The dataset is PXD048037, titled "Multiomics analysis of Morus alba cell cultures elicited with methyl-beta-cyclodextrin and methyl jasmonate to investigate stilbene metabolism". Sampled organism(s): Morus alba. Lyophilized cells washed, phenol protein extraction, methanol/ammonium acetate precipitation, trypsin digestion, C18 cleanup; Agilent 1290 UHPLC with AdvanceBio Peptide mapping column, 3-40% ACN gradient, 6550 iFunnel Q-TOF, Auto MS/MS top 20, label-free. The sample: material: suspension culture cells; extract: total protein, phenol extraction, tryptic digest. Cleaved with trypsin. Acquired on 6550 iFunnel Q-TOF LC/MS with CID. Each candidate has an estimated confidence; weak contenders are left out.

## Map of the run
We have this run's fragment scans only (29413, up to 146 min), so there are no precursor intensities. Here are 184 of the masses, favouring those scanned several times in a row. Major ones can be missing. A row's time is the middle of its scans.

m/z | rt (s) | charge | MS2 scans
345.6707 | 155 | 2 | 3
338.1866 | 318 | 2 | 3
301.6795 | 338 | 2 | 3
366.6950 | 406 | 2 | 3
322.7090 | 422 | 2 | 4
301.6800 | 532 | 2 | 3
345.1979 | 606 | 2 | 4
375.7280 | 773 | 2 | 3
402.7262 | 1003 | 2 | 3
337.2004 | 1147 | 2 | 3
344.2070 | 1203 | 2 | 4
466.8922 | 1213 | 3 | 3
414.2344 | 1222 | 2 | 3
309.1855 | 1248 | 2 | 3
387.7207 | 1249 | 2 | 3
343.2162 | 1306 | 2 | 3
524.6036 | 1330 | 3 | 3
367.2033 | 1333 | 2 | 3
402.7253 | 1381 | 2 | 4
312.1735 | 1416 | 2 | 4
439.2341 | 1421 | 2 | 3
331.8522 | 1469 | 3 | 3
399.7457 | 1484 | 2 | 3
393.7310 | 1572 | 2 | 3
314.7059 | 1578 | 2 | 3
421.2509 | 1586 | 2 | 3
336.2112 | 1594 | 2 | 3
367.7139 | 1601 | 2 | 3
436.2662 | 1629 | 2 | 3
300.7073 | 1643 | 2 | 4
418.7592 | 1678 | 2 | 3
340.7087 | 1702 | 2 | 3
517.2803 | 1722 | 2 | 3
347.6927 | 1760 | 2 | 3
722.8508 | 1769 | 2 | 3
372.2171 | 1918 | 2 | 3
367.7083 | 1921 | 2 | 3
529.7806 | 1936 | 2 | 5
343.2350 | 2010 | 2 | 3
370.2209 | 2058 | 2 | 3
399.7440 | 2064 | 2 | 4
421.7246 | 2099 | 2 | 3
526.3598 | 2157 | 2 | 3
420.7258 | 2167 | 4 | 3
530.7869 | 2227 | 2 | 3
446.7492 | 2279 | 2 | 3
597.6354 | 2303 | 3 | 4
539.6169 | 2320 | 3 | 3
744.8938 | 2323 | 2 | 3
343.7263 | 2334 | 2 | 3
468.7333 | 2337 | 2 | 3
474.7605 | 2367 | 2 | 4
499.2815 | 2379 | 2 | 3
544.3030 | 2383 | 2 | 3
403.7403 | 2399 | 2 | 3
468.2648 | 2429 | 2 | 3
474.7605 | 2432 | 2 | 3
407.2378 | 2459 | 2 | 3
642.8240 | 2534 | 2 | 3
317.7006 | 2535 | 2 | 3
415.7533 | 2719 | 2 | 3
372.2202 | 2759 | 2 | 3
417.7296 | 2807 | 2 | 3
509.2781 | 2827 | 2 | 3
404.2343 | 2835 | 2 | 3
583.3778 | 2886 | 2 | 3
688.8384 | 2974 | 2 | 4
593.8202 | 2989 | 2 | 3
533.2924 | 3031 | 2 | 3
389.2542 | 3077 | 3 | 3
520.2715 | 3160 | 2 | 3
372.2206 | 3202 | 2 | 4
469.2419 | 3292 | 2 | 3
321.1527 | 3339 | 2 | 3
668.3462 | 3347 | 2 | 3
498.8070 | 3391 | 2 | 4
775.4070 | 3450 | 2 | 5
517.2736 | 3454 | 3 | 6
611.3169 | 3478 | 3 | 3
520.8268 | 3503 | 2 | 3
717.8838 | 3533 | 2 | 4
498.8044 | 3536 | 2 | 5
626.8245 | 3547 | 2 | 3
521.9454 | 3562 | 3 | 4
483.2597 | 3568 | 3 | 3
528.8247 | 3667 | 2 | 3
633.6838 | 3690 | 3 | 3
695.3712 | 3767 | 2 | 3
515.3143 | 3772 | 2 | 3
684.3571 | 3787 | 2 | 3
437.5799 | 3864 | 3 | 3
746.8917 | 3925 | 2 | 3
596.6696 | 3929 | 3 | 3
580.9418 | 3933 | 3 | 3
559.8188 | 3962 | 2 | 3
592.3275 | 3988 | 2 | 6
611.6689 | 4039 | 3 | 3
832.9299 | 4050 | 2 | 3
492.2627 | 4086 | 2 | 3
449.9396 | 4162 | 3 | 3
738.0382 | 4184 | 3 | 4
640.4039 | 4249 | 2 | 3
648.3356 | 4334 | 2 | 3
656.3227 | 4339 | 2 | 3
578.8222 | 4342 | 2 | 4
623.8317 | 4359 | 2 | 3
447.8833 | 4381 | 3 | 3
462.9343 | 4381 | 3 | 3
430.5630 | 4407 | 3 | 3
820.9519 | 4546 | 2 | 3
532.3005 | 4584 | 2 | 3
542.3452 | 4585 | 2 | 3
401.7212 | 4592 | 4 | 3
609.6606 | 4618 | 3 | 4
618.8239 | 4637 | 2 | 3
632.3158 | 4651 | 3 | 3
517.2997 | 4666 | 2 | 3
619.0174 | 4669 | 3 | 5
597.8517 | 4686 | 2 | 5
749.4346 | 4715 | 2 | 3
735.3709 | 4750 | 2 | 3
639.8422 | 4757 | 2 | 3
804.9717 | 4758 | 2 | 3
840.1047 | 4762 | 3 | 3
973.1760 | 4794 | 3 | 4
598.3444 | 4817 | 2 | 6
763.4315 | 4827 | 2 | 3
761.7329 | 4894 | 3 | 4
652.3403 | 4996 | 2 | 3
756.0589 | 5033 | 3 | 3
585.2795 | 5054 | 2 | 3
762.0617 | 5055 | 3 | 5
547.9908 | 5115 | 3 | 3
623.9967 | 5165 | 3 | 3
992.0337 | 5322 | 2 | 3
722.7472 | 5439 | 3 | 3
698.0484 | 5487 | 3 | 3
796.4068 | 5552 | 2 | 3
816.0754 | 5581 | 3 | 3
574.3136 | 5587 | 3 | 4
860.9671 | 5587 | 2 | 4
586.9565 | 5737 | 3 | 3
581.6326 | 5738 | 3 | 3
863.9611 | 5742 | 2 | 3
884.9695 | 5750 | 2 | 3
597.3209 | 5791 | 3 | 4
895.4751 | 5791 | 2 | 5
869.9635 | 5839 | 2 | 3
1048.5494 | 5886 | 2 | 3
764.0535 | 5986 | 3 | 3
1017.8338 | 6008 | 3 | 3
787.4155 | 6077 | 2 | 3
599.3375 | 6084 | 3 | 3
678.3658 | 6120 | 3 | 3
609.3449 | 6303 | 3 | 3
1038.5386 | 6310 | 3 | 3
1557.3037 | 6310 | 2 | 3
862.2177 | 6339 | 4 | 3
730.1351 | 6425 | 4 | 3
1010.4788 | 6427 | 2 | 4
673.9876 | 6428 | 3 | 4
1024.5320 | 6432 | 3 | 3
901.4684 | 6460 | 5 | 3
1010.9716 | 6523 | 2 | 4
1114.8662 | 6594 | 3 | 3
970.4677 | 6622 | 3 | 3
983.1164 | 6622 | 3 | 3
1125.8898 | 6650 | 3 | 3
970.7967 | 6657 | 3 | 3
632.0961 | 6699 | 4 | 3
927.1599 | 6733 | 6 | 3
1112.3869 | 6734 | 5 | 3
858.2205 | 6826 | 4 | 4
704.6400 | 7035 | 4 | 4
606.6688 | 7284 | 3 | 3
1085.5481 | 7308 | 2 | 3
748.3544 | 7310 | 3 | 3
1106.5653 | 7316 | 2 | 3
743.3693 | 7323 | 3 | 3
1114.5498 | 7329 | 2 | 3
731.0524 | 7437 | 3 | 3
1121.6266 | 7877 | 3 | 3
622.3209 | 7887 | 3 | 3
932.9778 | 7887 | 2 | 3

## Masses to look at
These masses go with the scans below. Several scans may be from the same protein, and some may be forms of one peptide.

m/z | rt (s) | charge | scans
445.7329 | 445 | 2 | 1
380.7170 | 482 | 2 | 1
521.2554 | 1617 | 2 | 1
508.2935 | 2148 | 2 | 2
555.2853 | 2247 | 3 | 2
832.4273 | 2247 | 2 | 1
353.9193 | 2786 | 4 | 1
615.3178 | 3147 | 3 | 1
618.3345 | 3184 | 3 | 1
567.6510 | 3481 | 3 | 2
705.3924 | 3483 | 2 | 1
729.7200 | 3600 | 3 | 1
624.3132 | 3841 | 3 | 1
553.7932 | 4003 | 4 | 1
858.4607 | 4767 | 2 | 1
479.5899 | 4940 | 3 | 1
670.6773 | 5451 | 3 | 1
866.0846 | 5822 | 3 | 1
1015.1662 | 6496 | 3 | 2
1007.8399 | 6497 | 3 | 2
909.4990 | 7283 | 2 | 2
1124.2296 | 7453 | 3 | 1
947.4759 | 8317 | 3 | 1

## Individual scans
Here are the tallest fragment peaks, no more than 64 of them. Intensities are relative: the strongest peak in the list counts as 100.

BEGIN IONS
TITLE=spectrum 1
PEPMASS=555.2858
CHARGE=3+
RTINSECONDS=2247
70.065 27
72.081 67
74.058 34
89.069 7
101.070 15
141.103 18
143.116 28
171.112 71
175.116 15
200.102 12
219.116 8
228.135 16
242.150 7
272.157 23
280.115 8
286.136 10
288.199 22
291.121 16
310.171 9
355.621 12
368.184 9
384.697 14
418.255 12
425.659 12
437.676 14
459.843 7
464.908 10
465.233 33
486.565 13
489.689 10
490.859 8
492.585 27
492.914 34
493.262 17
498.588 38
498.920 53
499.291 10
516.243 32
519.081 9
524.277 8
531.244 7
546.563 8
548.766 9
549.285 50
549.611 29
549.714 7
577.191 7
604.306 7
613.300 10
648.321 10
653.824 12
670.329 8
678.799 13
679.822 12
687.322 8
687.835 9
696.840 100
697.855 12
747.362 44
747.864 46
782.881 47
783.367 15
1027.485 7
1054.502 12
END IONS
ID: VATPAQAQEVHDELR (prob. 99%)
Source protein: Triosephosphate isomerase, cytosolic (L484_010743, W9S728, Morus notabilis)
What each peak is: 70.07 immonium P; 72.08 immonium V; 74.06 immonium T; 101.07 immonium Q; 143.12 a2; 171.11 b2; 175.12 y1; 200.10 internal-AQ; 272.16 b3; 288.20 y2; 384.70 y6++; 548.77 y9++; 549.29 p-H2O+++; 549.61 p-NH3+++; 648.32 y11++; 679.82 b13-H2O++; 687.84 y12-H2O++; 696.84 y12++; 747.36 y13++; 747.86 y13++ 13C; 782.88 y14++

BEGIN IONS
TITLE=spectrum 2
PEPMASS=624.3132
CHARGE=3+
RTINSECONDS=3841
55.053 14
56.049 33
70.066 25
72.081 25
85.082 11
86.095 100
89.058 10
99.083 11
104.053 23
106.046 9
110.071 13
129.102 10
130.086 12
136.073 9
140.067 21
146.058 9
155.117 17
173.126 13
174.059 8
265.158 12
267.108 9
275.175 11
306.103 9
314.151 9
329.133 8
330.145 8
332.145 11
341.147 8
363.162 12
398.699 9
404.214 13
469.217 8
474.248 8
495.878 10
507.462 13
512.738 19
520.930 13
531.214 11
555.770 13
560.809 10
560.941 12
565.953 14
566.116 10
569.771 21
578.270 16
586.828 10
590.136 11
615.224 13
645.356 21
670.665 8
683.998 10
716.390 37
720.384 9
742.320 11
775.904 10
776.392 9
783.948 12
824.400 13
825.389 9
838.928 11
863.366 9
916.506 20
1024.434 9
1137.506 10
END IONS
ID: no peptide assigned

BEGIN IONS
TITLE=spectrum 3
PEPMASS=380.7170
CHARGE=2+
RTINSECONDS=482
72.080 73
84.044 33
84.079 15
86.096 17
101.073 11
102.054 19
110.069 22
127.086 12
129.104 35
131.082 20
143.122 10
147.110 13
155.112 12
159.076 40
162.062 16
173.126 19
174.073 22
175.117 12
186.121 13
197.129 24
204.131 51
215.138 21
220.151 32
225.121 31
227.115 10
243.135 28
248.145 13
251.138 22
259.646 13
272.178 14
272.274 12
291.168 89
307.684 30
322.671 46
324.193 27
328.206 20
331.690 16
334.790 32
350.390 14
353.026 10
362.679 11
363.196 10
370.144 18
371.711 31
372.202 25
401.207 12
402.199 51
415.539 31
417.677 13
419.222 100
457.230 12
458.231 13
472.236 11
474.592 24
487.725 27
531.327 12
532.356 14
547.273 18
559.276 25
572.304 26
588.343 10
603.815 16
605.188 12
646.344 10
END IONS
ID: ELVQSGK (prob. 40%) or TAGVK(carb)NK (prob. 25%)
The evidence is split between these peptides.
Source protein: Uncharacterized protein (L484_001779, W9QU78, Morus notabilis), if the peptide is right
What each peak is, assuming the first: 72.08 immonium V; 84.04 immonium E-H2O; 84.08 immonium K-NH3; 86.10 immonium L/I; 102.05 a1; 147.11 y1; 186.12 y2-H2O; 204.13 y2; 215.14 a2; 225.12 b2-H2O; 243.14 b2; 251.14 y5-NH3++; 259.65 y5++; 291.17 y3; 307.68 y6-NH3++; 324.19 b3-H2O; 371.71 p-H2O++; 372.20 p-NH3++; 401.21 y4-H2O; 402.20 y4-NH3; 419.22 y4

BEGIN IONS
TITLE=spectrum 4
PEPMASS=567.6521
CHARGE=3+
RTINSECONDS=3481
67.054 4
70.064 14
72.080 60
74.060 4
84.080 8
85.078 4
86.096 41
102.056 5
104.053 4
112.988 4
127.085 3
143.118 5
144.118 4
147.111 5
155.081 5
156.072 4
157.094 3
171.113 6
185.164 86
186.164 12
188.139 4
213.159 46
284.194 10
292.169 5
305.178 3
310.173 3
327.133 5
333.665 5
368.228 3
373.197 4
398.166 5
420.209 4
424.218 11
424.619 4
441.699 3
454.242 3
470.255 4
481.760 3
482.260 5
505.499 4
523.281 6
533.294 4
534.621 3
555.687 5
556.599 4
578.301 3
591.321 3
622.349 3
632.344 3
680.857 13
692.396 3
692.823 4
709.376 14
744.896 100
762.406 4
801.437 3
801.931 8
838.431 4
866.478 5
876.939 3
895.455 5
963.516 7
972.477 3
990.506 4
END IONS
ID: VIAGPGDKPMIVVNYK (prob. 99%)
Source protein: a variant or close relative of Heat shock 70 kDa protein 4 (L484_026318, W9R8D4, Morus notabilis)
What each peak is: 70.06 immonium P; 72.08 immonium V; 74.06 y1++; 84.08 immonium K-NH3; 86.10 immonium L/I; 104.05 immonium M; 127.09 internal-GP-CO; 147.11 y1; 155.08 internal-GP; 185.16 a2; 213.16 b2; 284.19 b3; 310.17 y2; 368.23 y6++; 424.22 y3; 523.28 y4; 622.35 y5; 632.34 y11++; 680.86 y12++; 709.38 y13++; 744.90 y14++; 801.44 y15++; 866.48 y7; 963.52 y8

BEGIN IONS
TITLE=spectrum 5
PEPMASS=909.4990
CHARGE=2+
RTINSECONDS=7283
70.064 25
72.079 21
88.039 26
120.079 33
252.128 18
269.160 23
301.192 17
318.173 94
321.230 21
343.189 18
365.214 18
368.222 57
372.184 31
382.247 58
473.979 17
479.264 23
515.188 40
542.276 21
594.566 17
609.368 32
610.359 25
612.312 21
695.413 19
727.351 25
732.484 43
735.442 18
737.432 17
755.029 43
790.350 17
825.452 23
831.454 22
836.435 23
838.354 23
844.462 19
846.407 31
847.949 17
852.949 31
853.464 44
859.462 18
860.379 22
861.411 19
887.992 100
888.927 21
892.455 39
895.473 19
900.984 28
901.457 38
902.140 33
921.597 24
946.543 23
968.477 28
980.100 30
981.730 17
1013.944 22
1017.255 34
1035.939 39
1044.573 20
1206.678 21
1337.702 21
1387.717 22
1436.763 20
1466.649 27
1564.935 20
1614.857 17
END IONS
ID: (carb)-IPKVQQLLQDFFNGK (prob. 60%) or IPK(carb)VQQLLQDFFNGK (prob. 10%)
These differ only in where the modification sits.
Source protein: Heat shock 70 kDa protein 4 (L484_026318, W9R8D4, Morus notabilis), if the peptide is right
What each peak is, assuming the first: 70.06 immonium P; 72.08 immonium V; 88.04 immonium D; 120.08 immonium F; 318.17 y3; 365.21 b3-NH3; 382.25 b3; 609.37 b5; 612.31 y5; 727.35 y6; 737.43 b6; 831.45 y14++; 836.44 b14++; 900.98 p-NH3++; 968.48 y8; 1206.68 b10; 1337.70 y11; 1436.76 y12; 1614.86 b13

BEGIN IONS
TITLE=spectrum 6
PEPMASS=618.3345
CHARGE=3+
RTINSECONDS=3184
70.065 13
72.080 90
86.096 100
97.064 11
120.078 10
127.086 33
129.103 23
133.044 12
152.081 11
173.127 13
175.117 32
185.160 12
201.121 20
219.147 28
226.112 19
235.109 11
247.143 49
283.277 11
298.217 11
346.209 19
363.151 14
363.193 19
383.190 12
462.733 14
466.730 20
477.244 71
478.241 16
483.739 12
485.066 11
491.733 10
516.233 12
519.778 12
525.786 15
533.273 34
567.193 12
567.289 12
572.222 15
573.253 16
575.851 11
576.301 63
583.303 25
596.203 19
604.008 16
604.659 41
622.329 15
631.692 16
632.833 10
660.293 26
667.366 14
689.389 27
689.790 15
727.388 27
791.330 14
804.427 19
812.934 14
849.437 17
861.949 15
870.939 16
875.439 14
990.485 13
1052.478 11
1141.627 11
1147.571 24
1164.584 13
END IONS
ID: IDK(carb)SQVHDVVLVGGSTR (prob. 85%)
Source protein: a variant or close relative of Heat shock 70 kDa protein 4 (L484_026318, W9R8D4, Morus notabilis)
What each peak is: 72.08 immonium V; 86.10 immonium L/I; 175.12 y1; 201.12 a2; 363.19 y3; 383.19 b3-NH3; 477.24 y5; 483.74 b8++; 533.27 b9++; 576.30 y6; 689.39 y7; 727.39 y14++; 804.43 y15-NH3++; 812.93 y15++; 861.95 y16-NH3++; 1147.57 b10-NH3; 1164.58 b10

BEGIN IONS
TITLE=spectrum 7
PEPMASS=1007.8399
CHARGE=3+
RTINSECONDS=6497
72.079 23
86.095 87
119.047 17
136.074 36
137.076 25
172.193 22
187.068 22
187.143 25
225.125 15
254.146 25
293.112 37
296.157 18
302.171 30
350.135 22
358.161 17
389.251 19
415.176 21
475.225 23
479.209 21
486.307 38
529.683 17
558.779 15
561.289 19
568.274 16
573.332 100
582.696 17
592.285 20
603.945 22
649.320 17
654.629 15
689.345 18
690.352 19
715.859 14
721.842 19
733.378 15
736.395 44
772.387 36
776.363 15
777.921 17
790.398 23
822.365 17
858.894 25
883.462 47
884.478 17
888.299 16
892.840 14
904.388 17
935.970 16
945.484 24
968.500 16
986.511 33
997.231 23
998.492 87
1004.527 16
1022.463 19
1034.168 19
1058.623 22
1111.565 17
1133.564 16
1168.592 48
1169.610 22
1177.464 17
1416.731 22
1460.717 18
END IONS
ID: TLSSTAQTTIEIDSLYEGIDFYSPITR (prob. 99%)
Source protein: Heat shock 70 kDa protein 4 (L484_026318, W9R8D4, Morus notabilis)
What each peak is: 86.10 immonium L/I; 136.07 immonium Y; 187.14 a2; 293.11 internal-YE; 302.17 b3; 350.14 internal-YEG; 358.16 internal-EID; 389.25 y3; 479.21 internal-DSLY; 486.31 y4; 561.29 b6; 573.33 y5; 649.32 y11++; 689.35 b7; 721.84 y12-H2O++; 736.40 y6; 772.39 b8-H2O; 790.40 b8; 883.46 y7; 935.97 y16-H2O++; 986.51 b10-H2O; 998.49 y8; 1004.53 b10; 1111.57 y9; 1133.56 b11; 1168.59 y10; 1460.72 y12

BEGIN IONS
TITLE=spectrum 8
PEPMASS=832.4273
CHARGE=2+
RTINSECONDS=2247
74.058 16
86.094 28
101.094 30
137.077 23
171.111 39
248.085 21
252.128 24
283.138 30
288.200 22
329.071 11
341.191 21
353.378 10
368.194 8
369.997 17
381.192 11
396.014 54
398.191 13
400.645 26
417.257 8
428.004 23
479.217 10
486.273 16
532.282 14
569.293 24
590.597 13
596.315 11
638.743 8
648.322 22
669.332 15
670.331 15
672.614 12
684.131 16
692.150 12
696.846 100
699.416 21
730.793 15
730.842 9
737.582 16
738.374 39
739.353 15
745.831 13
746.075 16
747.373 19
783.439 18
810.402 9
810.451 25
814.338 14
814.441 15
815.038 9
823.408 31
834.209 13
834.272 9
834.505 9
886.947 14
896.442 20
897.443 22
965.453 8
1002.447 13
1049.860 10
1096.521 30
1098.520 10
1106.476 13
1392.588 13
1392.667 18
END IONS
Same neutral mass as scan 1, in a different charge state and at about the same time. Recurring here: that scan's b2, y2, y11++, y12++ and y13++.
ID: VATPAQAQEVHDELR (prob. 99%)
Source protein: Triosephosphate isomerase, cytosolic (L484_010743, W9S728, Morus notabilis)
What each peak is: 86.09 immonium L/I; 171.11 b2; 288.20 y2; 368.19 internal-PAQA; 532.28 y4; 648.32 y11++; 669.33 y5; 696.85 y12++; 738.37 y13-H2O++; 747.37 y13++; 823.41 p-H2O++; 896.44 b9; 897.44 y7; 1096.52 y9; 1392.67 y12

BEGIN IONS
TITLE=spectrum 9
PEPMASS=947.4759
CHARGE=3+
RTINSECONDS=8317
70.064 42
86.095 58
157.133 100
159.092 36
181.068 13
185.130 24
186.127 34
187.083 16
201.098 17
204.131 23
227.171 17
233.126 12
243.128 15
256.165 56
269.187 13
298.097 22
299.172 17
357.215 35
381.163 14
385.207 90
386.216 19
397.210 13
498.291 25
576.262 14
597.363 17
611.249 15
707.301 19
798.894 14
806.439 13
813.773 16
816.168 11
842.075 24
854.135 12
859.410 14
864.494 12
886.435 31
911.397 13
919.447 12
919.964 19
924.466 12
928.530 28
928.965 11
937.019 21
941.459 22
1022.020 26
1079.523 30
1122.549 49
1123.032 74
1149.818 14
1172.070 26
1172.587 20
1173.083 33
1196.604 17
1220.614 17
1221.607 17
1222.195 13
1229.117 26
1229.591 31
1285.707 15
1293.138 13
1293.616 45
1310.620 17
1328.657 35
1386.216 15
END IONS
ID: no reliable match

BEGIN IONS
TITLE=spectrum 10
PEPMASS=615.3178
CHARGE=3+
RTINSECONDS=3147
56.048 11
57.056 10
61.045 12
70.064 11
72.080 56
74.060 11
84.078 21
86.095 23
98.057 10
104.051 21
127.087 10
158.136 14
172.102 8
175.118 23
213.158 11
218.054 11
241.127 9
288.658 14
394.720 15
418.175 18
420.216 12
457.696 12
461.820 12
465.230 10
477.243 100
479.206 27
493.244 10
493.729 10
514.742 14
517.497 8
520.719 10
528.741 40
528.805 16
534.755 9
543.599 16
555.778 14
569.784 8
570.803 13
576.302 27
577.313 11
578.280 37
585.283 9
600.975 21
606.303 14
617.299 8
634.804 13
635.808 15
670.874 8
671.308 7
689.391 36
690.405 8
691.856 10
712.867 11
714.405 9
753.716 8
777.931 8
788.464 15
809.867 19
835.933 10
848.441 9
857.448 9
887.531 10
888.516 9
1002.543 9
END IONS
ID: (carb)-MDKSTVHDVVLVGGSTR (prob. 80%) or MDK(carb)STVHDVVLVGGSTR (prob. 5%)
These differ only in where the modification sits.
Source protein: a variant or close relative of Heat shock 70 kDa protein 4 (L484_026318, W9R8D4, Morus notabilis)
What each peak is, assuming the first: 72.08 immonium V; 74.06 immonium T; 86.10 immonium L/I; 104.05 immonium M; 175.12 y1; 213.16 internal-VL; 288.66 y6++; 418.18 b3; 420.22 y4; 477.24 y5; 479.21 b8++; 528.74 b9++; 576.30 y6; 578.28 b10++; 689.39 y7; 712.87 b13++; 777.93 y15++; 788.46 y8; 887.53 y9; 1002.54 y10

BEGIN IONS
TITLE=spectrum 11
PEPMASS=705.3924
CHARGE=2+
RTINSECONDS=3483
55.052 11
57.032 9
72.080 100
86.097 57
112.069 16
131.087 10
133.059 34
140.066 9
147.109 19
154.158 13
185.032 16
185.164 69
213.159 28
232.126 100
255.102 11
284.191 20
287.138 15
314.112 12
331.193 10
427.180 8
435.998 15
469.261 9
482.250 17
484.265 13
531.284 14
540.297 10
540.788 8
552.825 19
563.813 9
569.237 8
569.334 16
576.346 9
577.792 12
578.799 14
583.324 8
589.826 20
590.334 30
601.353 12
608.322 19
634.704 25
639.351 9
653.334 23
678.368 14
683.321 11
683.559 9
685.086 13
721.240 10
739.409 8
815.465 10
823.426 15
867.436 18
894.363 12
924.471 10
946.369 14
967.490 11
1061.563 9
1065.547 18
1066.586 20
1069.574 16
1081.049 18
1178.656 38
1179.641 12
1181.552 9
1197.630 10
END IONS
Against scan 4, this peptide measures about 291.16 Da lighter. Recurring here: scan 4's b2 and b3. Moved by the same mass: that scan's y3 to 133.06 (y1 here), y5 to 331.19 (y3 here).
ID: VIAGPGDKPMIVVN (prob. 60%)
Source protein: a variant or close relative of Heat shock 70 kDa protein 4 (L484_026318, W9R8D4, Morus notabilis), if the peptide is right
What each peak is: 72.08 immonium V; 86.10 immonium L/I; 133.06 y1; 185.16 a2; 213.16 b2; 232.13 y2; 284.19 b3; 331.19 y3; 531.28 b11-H2O++; 540.30 b11++; 589.83 b12++; 639.35 b13++; 1061.56 b11-H2O; 1069.57 y10; 1178.66 b12; 1179.64 y12-H2O; 1197.63 y12

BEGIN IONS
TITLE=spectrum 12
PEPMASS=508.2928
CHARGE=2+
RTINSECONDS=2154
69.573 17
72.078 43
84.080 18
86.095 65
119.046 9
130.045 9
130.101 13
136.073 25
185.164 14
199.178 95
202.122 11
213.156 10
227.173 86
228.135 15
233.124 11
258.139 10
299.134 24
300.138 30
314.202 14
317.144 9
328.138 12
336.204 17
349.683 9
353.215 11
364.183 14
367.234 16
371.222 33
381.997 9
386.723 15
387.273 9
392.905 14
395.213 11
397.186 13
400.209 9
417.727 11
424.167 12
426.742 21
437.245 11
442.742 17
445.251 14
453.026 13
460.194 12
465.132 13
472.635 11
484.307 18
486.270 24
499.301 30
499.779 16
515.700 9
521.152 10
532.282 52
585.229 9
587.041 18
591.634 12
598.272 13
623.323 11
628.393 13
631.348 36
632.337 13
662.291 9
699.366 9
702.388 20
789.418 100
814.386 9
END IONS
ID: LLSAVSGVNR (prob. 90%)
Source protein: Putative plastid-lipid-associated protein 6 (L484_011714, W9RJ49, Morus notabilis)
What each peak is: 72.08 immonium V; 86.10 immonium L/I; 199.18 a2; 227.17 b2; 314.20 b3; 367.23 b4-H2O; 395.21 y8++; 442.74 y9-H2O++; 445.25 y4; 484.31 b5; 499.78 p-NH3++; 532.28 y5; 631.35 y6; 702.39 y7; 789.42 y8

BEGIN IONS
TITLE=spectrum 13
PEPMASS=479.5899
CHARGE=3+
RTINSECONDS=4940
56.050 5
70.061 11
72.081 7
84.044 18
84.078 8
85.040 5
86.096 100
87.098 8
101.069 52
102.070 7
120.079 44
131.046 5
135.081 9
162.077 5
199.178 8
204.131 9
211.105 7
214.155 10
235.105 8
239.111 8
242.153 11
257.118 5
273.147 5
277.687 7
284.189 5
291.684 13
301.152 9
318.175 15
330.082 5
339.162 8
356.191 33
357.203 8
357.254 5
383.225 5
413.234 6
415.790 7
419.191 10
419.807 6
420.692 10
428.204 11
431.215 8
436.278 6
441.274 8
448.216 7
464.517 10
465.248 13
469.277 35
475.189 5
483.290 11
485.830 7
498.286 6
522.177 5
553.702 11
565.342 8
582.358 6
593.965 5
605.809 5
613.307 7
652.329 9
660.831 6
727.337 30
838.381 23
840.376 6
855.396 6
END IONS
ID: VQQLLQDFFNGK (prob. 99%)
Source protein: Heat shock 70 kDa protein 4 (L484_026318, W9R8D4, Morus notabilis)
What each peak is: 72.08 immonium V; 84.04 immonium Q-NH3; 86.10 immonium L/I; 87.10 immonium L/I 13C; 101.07 immonium Q; 120.08 immonium F; 204.13 y2; 211.11 b2-NH3; 301.15 y3-NH3; 318.18 y3; 339.16 b3-NH3; 356.19 b3; 419.19 y7-H2O++; 428.20 y7++; 448.22 y4-NH3; 465.25 y4; 469.28 b4; 483.29 internal-QQLL; 582.36 b5; 660.83 y11-NH3++; 727.34 y6; 855.40 y7

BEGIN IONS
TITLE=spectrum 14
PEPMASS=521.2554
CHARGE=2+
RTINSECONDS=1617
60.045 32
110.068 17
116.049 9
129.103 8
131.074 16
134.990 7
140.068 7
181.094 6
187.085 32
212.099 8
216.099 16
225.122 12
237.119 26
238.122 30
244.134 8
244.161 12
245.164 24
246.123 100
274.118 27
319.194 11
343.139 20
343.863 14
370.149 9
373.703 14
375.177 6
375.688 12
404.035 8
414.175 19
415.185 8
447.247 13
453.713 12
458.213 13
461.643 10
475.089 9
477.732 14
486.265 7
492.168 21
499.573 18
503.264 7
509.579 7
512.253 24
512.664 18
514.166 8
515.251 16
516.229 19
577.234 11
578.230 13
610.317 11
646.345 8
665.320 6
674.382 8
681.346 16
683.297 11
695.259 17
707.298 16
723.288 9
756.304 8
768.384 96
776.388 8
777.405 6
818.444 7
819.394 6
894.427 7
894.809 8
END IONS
ID: SWSAYQTAK (prob. 99%)
Source protein: Putative methyltransferase (L484_005230, W9R8K0, Morus notabilis)
What each peak is: 60.05 a1; 246.12 a2; 274.12 b2; 319.19 y3; 343.14 b3-H2O; 375.69 y7-H2O++; 414.18 b4-H2O; 447.25 y4; 477.73 y8++; 512.25 p-H2O++; 577.23 b5-H2O; 610.32 y5; 681.35 y6; 723.29 b6; 768.38 y7

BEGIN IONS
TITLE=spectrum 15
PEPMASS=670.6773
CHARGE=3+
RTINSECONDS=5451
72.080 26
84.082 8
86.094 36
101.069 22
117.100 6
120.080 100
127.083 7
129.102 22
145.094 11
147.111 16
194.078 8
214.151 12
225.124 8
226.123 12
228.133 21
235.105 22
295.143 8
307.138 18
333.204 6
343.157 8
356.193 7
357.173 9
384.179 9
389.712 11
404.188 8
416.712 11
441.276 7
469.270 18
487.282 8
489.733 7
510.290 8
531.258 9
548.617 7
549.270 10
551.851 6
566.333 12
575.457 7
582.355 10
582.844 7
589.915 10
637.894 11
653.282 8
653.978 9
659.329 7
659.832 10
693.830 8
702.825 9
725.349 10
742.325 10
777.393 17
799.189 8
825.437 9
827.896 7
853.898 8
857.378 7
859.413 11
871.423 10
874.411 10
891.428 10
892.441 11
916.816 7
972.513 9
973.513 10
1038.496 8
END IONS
Compared with scan 13, the neutral mass is about 573.26 Da heavier. Shared peaks include scan 13's b3, b4 and b5. Moved by the same mass: that scan's y2 to 777.39 (y6 here), y3 to 891.43 (y7 here), y4 to 1038.50 (y8 here).
ID: VQQLLQDFFNGK(carb)ELC(cam)K (prob. 90%)
Source protein: Heat shock 70 kDa protein 4 (L484_026318, W9R8D4, Morus notabilis)
What each peak is: 72.08 immonium V; 86.09 immonium L/I; 101.07 immonium Q; 120.08 immonium F; 129.10 y1-H2O; 147.11 y1; 228.13 b2; 295.14 internal-FF; 307.14 y2; 356.19 b3; 357.17 internal-LQD; 441.28 a4; 469.27 b4; 531.26 y4-H2O; 549.27 y4; 582.36 b5; 777.39 y6; 825.44 b7; 827.90 y13++; 874.41 y7-NH3; 891.43 y7; 972.51 b8; 973.51 b8 13C; 1038.50 y8

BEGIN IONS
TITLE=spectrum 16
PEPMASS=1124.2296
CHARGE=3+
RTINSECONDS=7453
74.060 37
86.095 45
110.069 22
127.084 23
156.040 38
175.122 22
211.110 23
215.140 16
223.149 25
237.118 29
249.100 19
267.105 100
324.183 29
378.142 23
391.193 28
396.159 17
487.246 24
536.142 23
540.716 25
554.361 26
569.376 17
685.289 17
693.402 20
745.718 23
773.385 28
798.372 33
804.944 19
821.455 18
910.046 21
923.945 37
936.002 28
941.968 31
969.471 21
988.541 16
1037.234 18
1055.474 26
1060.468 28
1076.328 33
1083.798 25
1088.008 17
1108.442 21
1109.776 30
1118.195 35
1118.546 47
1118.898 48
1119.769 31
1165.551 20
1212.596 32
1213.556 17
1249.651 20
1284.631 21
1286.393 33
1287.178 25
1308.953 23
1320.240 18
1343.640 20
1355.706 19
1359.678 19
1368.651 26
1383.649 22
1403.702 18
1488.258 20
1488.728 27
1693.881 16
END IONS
ID: HEEFAALNTEILGVSVDSVFSHLAWVQTDR (prob. 90%)
Source protein: thioredoxin-dependent peroxiredoxin (L484_018842, W9S0A5, Morus notabilis)
What each peak is: 74.06 immonium T; 86.10 immonium L/I; 110.07 immonium H; 175.12 y1; 249.10 b2-H2O; 267.11 b2; 378.14 b3-H2O; 391.19 y3; 396.16 b3; 685.29 b6; 773.39 y13++; 798.37 b7; 923.95 y16++; 988.54 y8; 1118.55 p-NH3+++; 1212.60 y10; 1287.18 y23++; 1359.68 y11; 1368.65 b25-NH3++; 1488.26 y27++

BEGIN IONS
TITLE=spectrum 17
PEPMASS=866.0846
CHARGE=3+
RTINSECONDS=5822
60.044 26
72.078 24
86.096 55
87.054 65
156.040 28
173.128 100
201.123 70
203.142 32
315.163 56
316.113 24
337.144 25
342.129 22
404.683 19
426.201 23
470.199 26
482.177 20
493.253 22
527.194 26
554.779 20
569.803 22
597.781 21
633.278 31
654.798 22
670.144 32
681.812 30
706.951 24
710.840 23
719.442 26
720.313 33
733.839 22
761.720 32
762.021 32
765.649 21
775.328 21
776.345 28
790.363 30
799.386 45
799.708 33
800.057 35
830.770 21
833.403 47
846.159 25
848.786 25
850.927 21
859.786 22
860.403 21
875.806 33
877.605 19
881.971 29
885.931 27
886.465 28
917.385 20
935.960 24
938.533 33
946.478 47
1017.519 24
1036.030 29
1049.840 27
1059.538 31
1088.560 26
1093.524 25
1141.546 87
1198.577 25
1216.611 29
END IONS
ID: SINPDEAVAYGAAVQAAILSGEGNEK, carrying a sodium ion in place of a proton (+21.982 Da) at an undetermined site (prob. 40%)
Source protein: Heat shock 70 kDa protein 4 (L484_026318, W9R8D4, Morus notabilis), if the peptide is right
What each peak is: 60.04 a1; 72.08 immonium V; 86.10 immonium L/I; 87.05 immonium N; 173.13 a2; 201.12 b2; 315.16 b3; 633.28 y6; 720.31 y7; 833.40 y8; 860.40 p-NH3+++; 946.48 y9; 1017.52 y10; 1088.56 y11; 1141.55 y23++; 1198.58 y24++; 1216.61 y12

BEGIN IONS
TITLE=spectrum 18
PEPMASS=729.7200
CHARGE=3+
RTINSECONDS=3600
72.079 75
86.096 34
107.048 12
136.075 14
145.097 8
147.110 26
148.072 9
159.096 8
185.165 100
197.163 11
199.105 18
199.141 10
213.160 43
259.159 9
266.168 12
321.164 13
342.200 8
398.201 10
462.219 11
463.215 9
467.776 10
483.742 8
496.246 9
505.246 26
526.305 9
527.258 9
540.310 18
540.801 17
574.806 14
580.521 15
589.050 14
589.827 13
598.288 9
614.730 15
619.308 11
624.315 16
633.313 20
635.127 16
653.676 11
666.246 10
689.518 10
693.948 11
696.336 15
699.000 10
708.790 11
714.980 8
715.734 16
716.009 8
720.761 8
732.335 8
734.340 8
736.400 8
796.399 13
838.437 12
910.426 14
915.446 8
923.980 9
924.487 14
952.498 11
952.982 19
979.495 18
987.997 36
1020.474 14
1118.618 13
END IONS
Compared with scan 4, this peptide measures about 486.20 Da heavier. The peaks in common include scan 4's b2 and y1. Shifted by that mass, divided by the ion's charge: scan 4's y3 to 910.43 (y7 here), y12++ to 923.98 (y16++ here), y13++ to 952.50 (y17++ here), y14++ to 988.00 (y18++ here).
ID: VIAGPGDKPMIVVNYK(carb)GEEK (prob. 85%)
Source protein: a variant or close relative of Heat shock 70 kDa protein 4 (L484_026318, W9R8D4, Morus notabilis)
What each peak is: 72.08 immonium V; 86.10 immonium L/I; 136.08 immonium Y; 147.11 y1; 185.17 a2; 213.16 b2; 398.20 internal-PGDK; 462.22 y4; 496.25 y8-H2O++; 505.25 y8++; 540.31 b11++; 589.83 b12++; 633.31 y5; 796.40 y6; 838.44 y14-NH3++; 910.43 y7; 915.45 y16-NH3++; 923.98 y16++; 924.49 y16++ 13C; 952.50 y17++; 979.50 y18-NH3++; 988.00 y18++

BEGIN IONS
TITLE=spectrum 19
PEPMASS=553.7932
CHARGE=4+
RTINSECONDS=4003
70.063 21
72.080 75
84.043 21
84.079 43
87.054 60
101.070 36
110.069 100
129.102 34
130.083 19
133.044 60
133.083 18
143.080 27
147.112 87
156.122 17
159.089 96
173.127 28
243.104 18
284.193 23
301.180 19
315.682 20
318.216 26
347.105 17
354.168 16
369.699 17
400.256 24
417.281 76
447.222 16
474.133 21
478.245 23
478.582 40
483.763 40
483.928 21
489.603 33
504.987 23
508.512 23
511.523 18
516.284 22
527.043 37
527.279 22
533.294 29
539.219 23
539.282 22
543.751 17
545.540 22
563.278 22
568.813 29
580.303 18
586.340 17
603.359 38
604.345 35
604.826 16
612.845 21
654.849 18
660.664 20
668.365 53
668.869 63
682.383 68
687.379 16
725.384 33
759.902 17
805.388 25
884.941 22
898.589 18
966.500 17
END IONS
ID: SLLRPDFHVAAQNC(cam)WVK(carb)K (prob. 90%)
Source protein: Triosephosphate isomerase, cytosolic (L484_010743, W9S728, Morus notabilis)
What each peak is: 70.06 immonium P; 72.08 immonium V; 84.08 immonium K-NH3; 87.05 immonium N; 101.07 immonium Q; 110.07 immonium H; 129.10 y1-H2O; 133.04 immonium C(cam); 143.08 internal-AA; 147.11 y1; 159.09 immonium W; 173.13 a2; 318.22 y2; 400.26 y3-NH3; 417.28 y3; 483.76 b8++; 483.93 b13+++; 533.29 b9++; 568.81 b10++; 586.34 y4-NH3; 603.36 y4; 668.37 b12++; 668.87 b12++ 13C; 682.38 b6; 725.38 b13++; 805.39 b14++; 966.50 b8

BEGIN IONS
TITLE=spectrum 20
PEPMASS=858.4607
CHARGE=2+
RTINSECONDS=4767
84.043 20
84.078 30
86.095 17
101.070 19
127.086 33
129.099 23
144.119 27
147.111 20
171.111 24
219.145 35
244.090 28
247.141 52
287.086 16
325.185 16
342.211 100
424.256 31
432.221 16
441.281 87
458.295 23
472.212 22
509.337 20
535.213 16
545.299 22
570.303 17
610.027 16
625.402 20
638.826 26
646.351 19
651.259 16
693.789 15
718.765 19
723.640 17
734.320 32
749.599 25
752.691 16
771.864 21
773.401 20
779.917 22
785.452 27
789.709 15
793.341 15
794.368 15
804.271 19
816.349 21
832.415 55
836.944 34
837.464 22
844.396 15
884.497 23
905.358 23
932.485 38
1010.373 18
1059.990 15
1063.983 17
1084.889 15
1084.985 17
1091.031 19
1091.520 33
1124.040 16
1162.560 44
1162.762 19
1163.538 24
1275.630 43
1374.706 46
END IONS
ID: GLK(carb)VIAC(cam)VGETLEQR (prob. 90%)
Source protein: Triosephosphate isomerase, cytosolic (L484_010743, W9S728, Morus notabilis)
What each peak is: 84.04 immonium E-H2O; 86.10 immonium L/I; 101.07 immonium Q; 171.11 b2; 325.19 b3-NH3; 342.21 b3; 424.26 b4-NH3; 432.22 y3; 441.28 b4; 545.30 y4; 625.40 b6; 646.35 y5; 773.40 y13++; 832.42 y7; 884.50 b8; 1091.52 y9; 1162.56 y10; 1275.63 y11; 1374.71 y12

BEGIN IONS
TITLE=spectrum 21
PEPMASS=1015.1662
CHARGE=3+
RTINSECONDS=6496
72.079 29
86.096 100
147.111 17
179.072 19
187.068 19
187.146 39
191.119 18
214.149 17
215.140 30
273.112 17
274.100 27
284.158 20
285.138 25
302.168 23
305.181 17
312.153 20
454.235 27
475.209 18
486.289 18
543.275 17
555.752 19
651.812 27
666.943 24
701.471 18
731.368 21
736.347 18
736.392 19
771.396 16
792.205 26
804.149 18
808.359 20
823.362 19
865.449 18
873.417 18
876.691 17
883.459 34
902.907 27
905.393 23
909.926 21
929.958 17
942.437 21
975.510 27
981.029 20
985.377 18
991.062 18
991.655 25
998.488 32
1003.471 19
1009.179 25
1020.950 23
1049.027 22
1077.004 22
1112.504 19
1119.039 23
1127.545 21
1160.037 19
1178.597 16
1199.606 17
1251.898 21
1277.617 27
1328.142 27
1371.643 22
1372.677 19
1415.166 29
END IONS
ID: TLSSTAQTTIEIDSLYEGIDFYSPITR and a sodium ion in place of a proton (+21.982 Da), position not fixed by the fragments (prob. 40%)
Source protein: Heat shock 70 kDa protein 4 (L484_026318, W9R8D4, Morus notabilis), if the peptide is right
What each peak is: 86.10 immonium L/I; 187.15 a2; 215.14 b2; 284.16 b3-H2O; 302.17 b3; 543.28 b6-H2O; 651.81 y11-NH3++; 736.39 y6; 865.45 y7-H2O; 873.42 b9-H2O; 883.46 y7; 998.49 y8; 1077.00 y18++; 1119.04 y19-NH3++; 1127.55 y19++; 1277.62 y22++; 1328.14 y23++; 1371.64 y24++; 1415.17 y25++

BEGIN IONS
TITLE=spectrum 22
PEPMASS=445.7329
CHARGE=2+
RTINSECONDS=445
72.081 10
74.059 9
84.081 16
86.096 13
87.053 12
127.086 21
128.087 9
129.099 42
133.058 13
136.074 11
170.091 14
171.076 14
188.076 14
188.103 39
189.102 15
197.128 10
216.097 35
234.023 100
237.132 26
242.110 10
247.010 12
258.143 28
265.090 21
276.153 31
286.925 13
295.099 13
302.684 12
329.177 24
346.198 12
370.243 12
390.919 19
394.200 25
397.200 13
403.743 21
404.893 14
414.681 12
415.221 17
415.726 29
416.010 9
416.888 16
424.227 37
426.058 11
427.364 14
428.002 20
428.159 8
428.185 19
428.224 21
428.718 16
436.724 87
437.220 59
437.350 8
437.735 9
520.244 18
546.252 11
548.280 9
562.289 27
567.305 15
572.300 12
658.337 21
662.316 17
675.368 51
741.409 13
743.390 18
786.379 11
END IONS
ID: NTIK(carb)DEK (prob. 80%)
Source protein: a variant or close relative of Heat shock 70 kDa protein 4 (L484_026318, W9R8D4, Morus notabilis), if the peptide is right
What each peak is: 74.06 immonium T; 84.08 immonium K-NH3; 86.10 immonium L/I; 188.10 a2; 216.10 b2; 258.14 y2-H2O; 276.15 y2; 329.18 b3; 436.72 p-H2O++; 437.22 p-NH3++; 562.29 y4; 658.34 y5-NH3; 675.37 y5

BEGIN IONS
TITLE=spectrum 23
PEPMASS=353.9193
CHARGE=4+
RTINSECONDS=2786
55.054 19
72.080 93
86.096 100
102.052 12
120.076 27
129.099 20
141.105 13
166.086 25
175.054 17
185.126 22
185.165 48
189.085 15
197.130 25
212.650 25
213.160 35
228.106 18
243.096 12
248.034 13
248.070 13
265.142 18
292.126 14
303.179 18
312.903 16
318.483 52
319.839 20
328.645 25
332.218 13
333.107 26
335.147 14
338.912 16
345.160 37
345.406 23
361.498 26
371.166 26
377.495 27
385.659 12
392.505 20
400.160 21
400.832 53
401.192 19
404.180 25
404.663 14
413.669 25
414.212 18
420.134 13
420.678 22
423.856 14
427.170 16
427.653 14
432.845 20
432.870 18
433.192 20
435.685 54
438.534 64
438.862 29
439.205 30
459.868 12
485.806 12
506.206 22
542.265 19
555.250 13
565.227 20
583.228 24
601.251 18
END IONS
ID: not identified

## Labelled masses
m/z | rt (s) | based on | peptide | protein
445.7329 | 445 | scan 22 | NTIK(carb)DEK (uncertain) | a variant or close relative of Heat shock 70 kDa protein 4 (W9R8D4), if the peptide is right
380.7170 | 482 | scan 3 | ELVQSGK (only a guess) | Uncharacterized protein (W9QU78), if the peptide is right
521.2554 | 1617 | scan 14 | SWSAYQTAK | Putative methyltransferase (W9R8K0)
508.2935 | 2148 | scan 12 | LLSAVSGVNR | Putative plastid-lipid-associated protein 6 (W9RJ49)
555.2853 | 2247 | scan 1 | VATPAQAQEVHDELR | Triosephosphate isomerase, cytosolic (W9S728)
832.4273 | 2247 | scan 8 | VATPAQAQEVHDELR | Triosephosphate isomerase, cytosolic (W9S728)
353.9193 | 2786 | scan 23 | unassigned | -
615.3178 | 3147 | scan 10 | (carb)-MDKSTVHDVVLVGGSTR (site uncertain) | a variant or close relative of Heat shock 70 kDa protein 4 (W9R8D4)
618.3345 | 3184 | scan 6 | IDK(carb)SQVHDVVLVGGSTR | a variant or close relative of Heat shock 70 kDa protein 4 (W9R8D4)
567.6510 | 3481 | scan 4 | VIAGPGDKPMIVVNYK | a variant or close relative of Heat shock 70 kDa protein 4 (W9R8D4)
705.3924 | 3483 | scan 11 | VIAGPGDKPMIVVN (uncertain) | a variant or close relative of Heat shock 70 kDa protein 4 (W9R8D4), if the peptide is right
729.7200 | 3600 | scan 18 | VIAGPGDKPMIVVNYK(carb)GEEK | a variant or close relative of Heat shock 70 kDa protein 4 (W9R8D4)
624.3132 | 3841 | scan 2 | unassigned | -
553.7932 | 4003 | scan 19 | SLLRPDFHVAAQNC(cam)WVK(carb)K | Triosephosphate isomerase, cytosolic (W9S728)
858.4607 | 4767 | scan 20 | GLK(carb)VIAC(cam)VGETLEQR | Triosephosphate isomerase, cytosolic (W9S728)
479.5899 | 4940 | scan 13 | VQQLLQDFFNGK | Heat shock 70 kDa protein 4 (W9R8D4)
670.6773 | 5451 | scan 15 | VQQLLQDFFNGK(carb)ELC(cam)K | Heat shock 70 kDa protein 4 (W9R8D4)
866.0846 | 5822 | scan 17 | SINPDEAVAYGAAVQAAILSGEGNEK with a sodium ion in place of a proton (+21.982 Da); the site is not settled (only a guess) | Heat shock 70 kDa protein 4 (W9R8D4), if the peptide is right
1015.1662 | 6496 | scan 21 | TLSSTAQTTIEIDSLYEGIDFYSPITR with a sodium ion in place of a proton (+21.982 Da); the site is not settled (only a guess) | Heat shock 70 kDa protein 4 (W9R8D4), if the peptide is right
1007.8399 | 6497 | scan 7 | TLSSTAQTTIEIDSLYEGIDFYSPITR | Heat shock 70 kDa protein 4 (W9R8D4)
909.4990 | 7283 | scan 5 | (carb)-IPKVQQLLQDFFNGK (uncertain) | Heat shock 70 kDa protein 4 (W9R8D4), if the peptide is right
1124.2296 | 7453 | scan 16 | HEEFAALNTEILGVSVDSVFSHLAWVQTDR | thioredoxin-dependent peroxiredoxin (W9S0A5)
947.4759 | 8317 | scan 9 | unassigned | -

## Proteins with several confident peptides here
- Scans 1, 8, 19 and 20: 3 peptides of Triosephosphate isomerase, cytosolic (L484_010743, W9S728, Morus notabilis). These scans cover residues 54-71, 121-135 and 176-190 of its 254 residues.
- Scans 4, 6, 7, 10, 13, 15 and 18: 7 peptides of Heat shock 70 kDa protein 4 (L484_026318, W9R8D4, Morus notabilis) or of its close relatives. Scans 5, 11, 17, 21 and 22 may belong here too.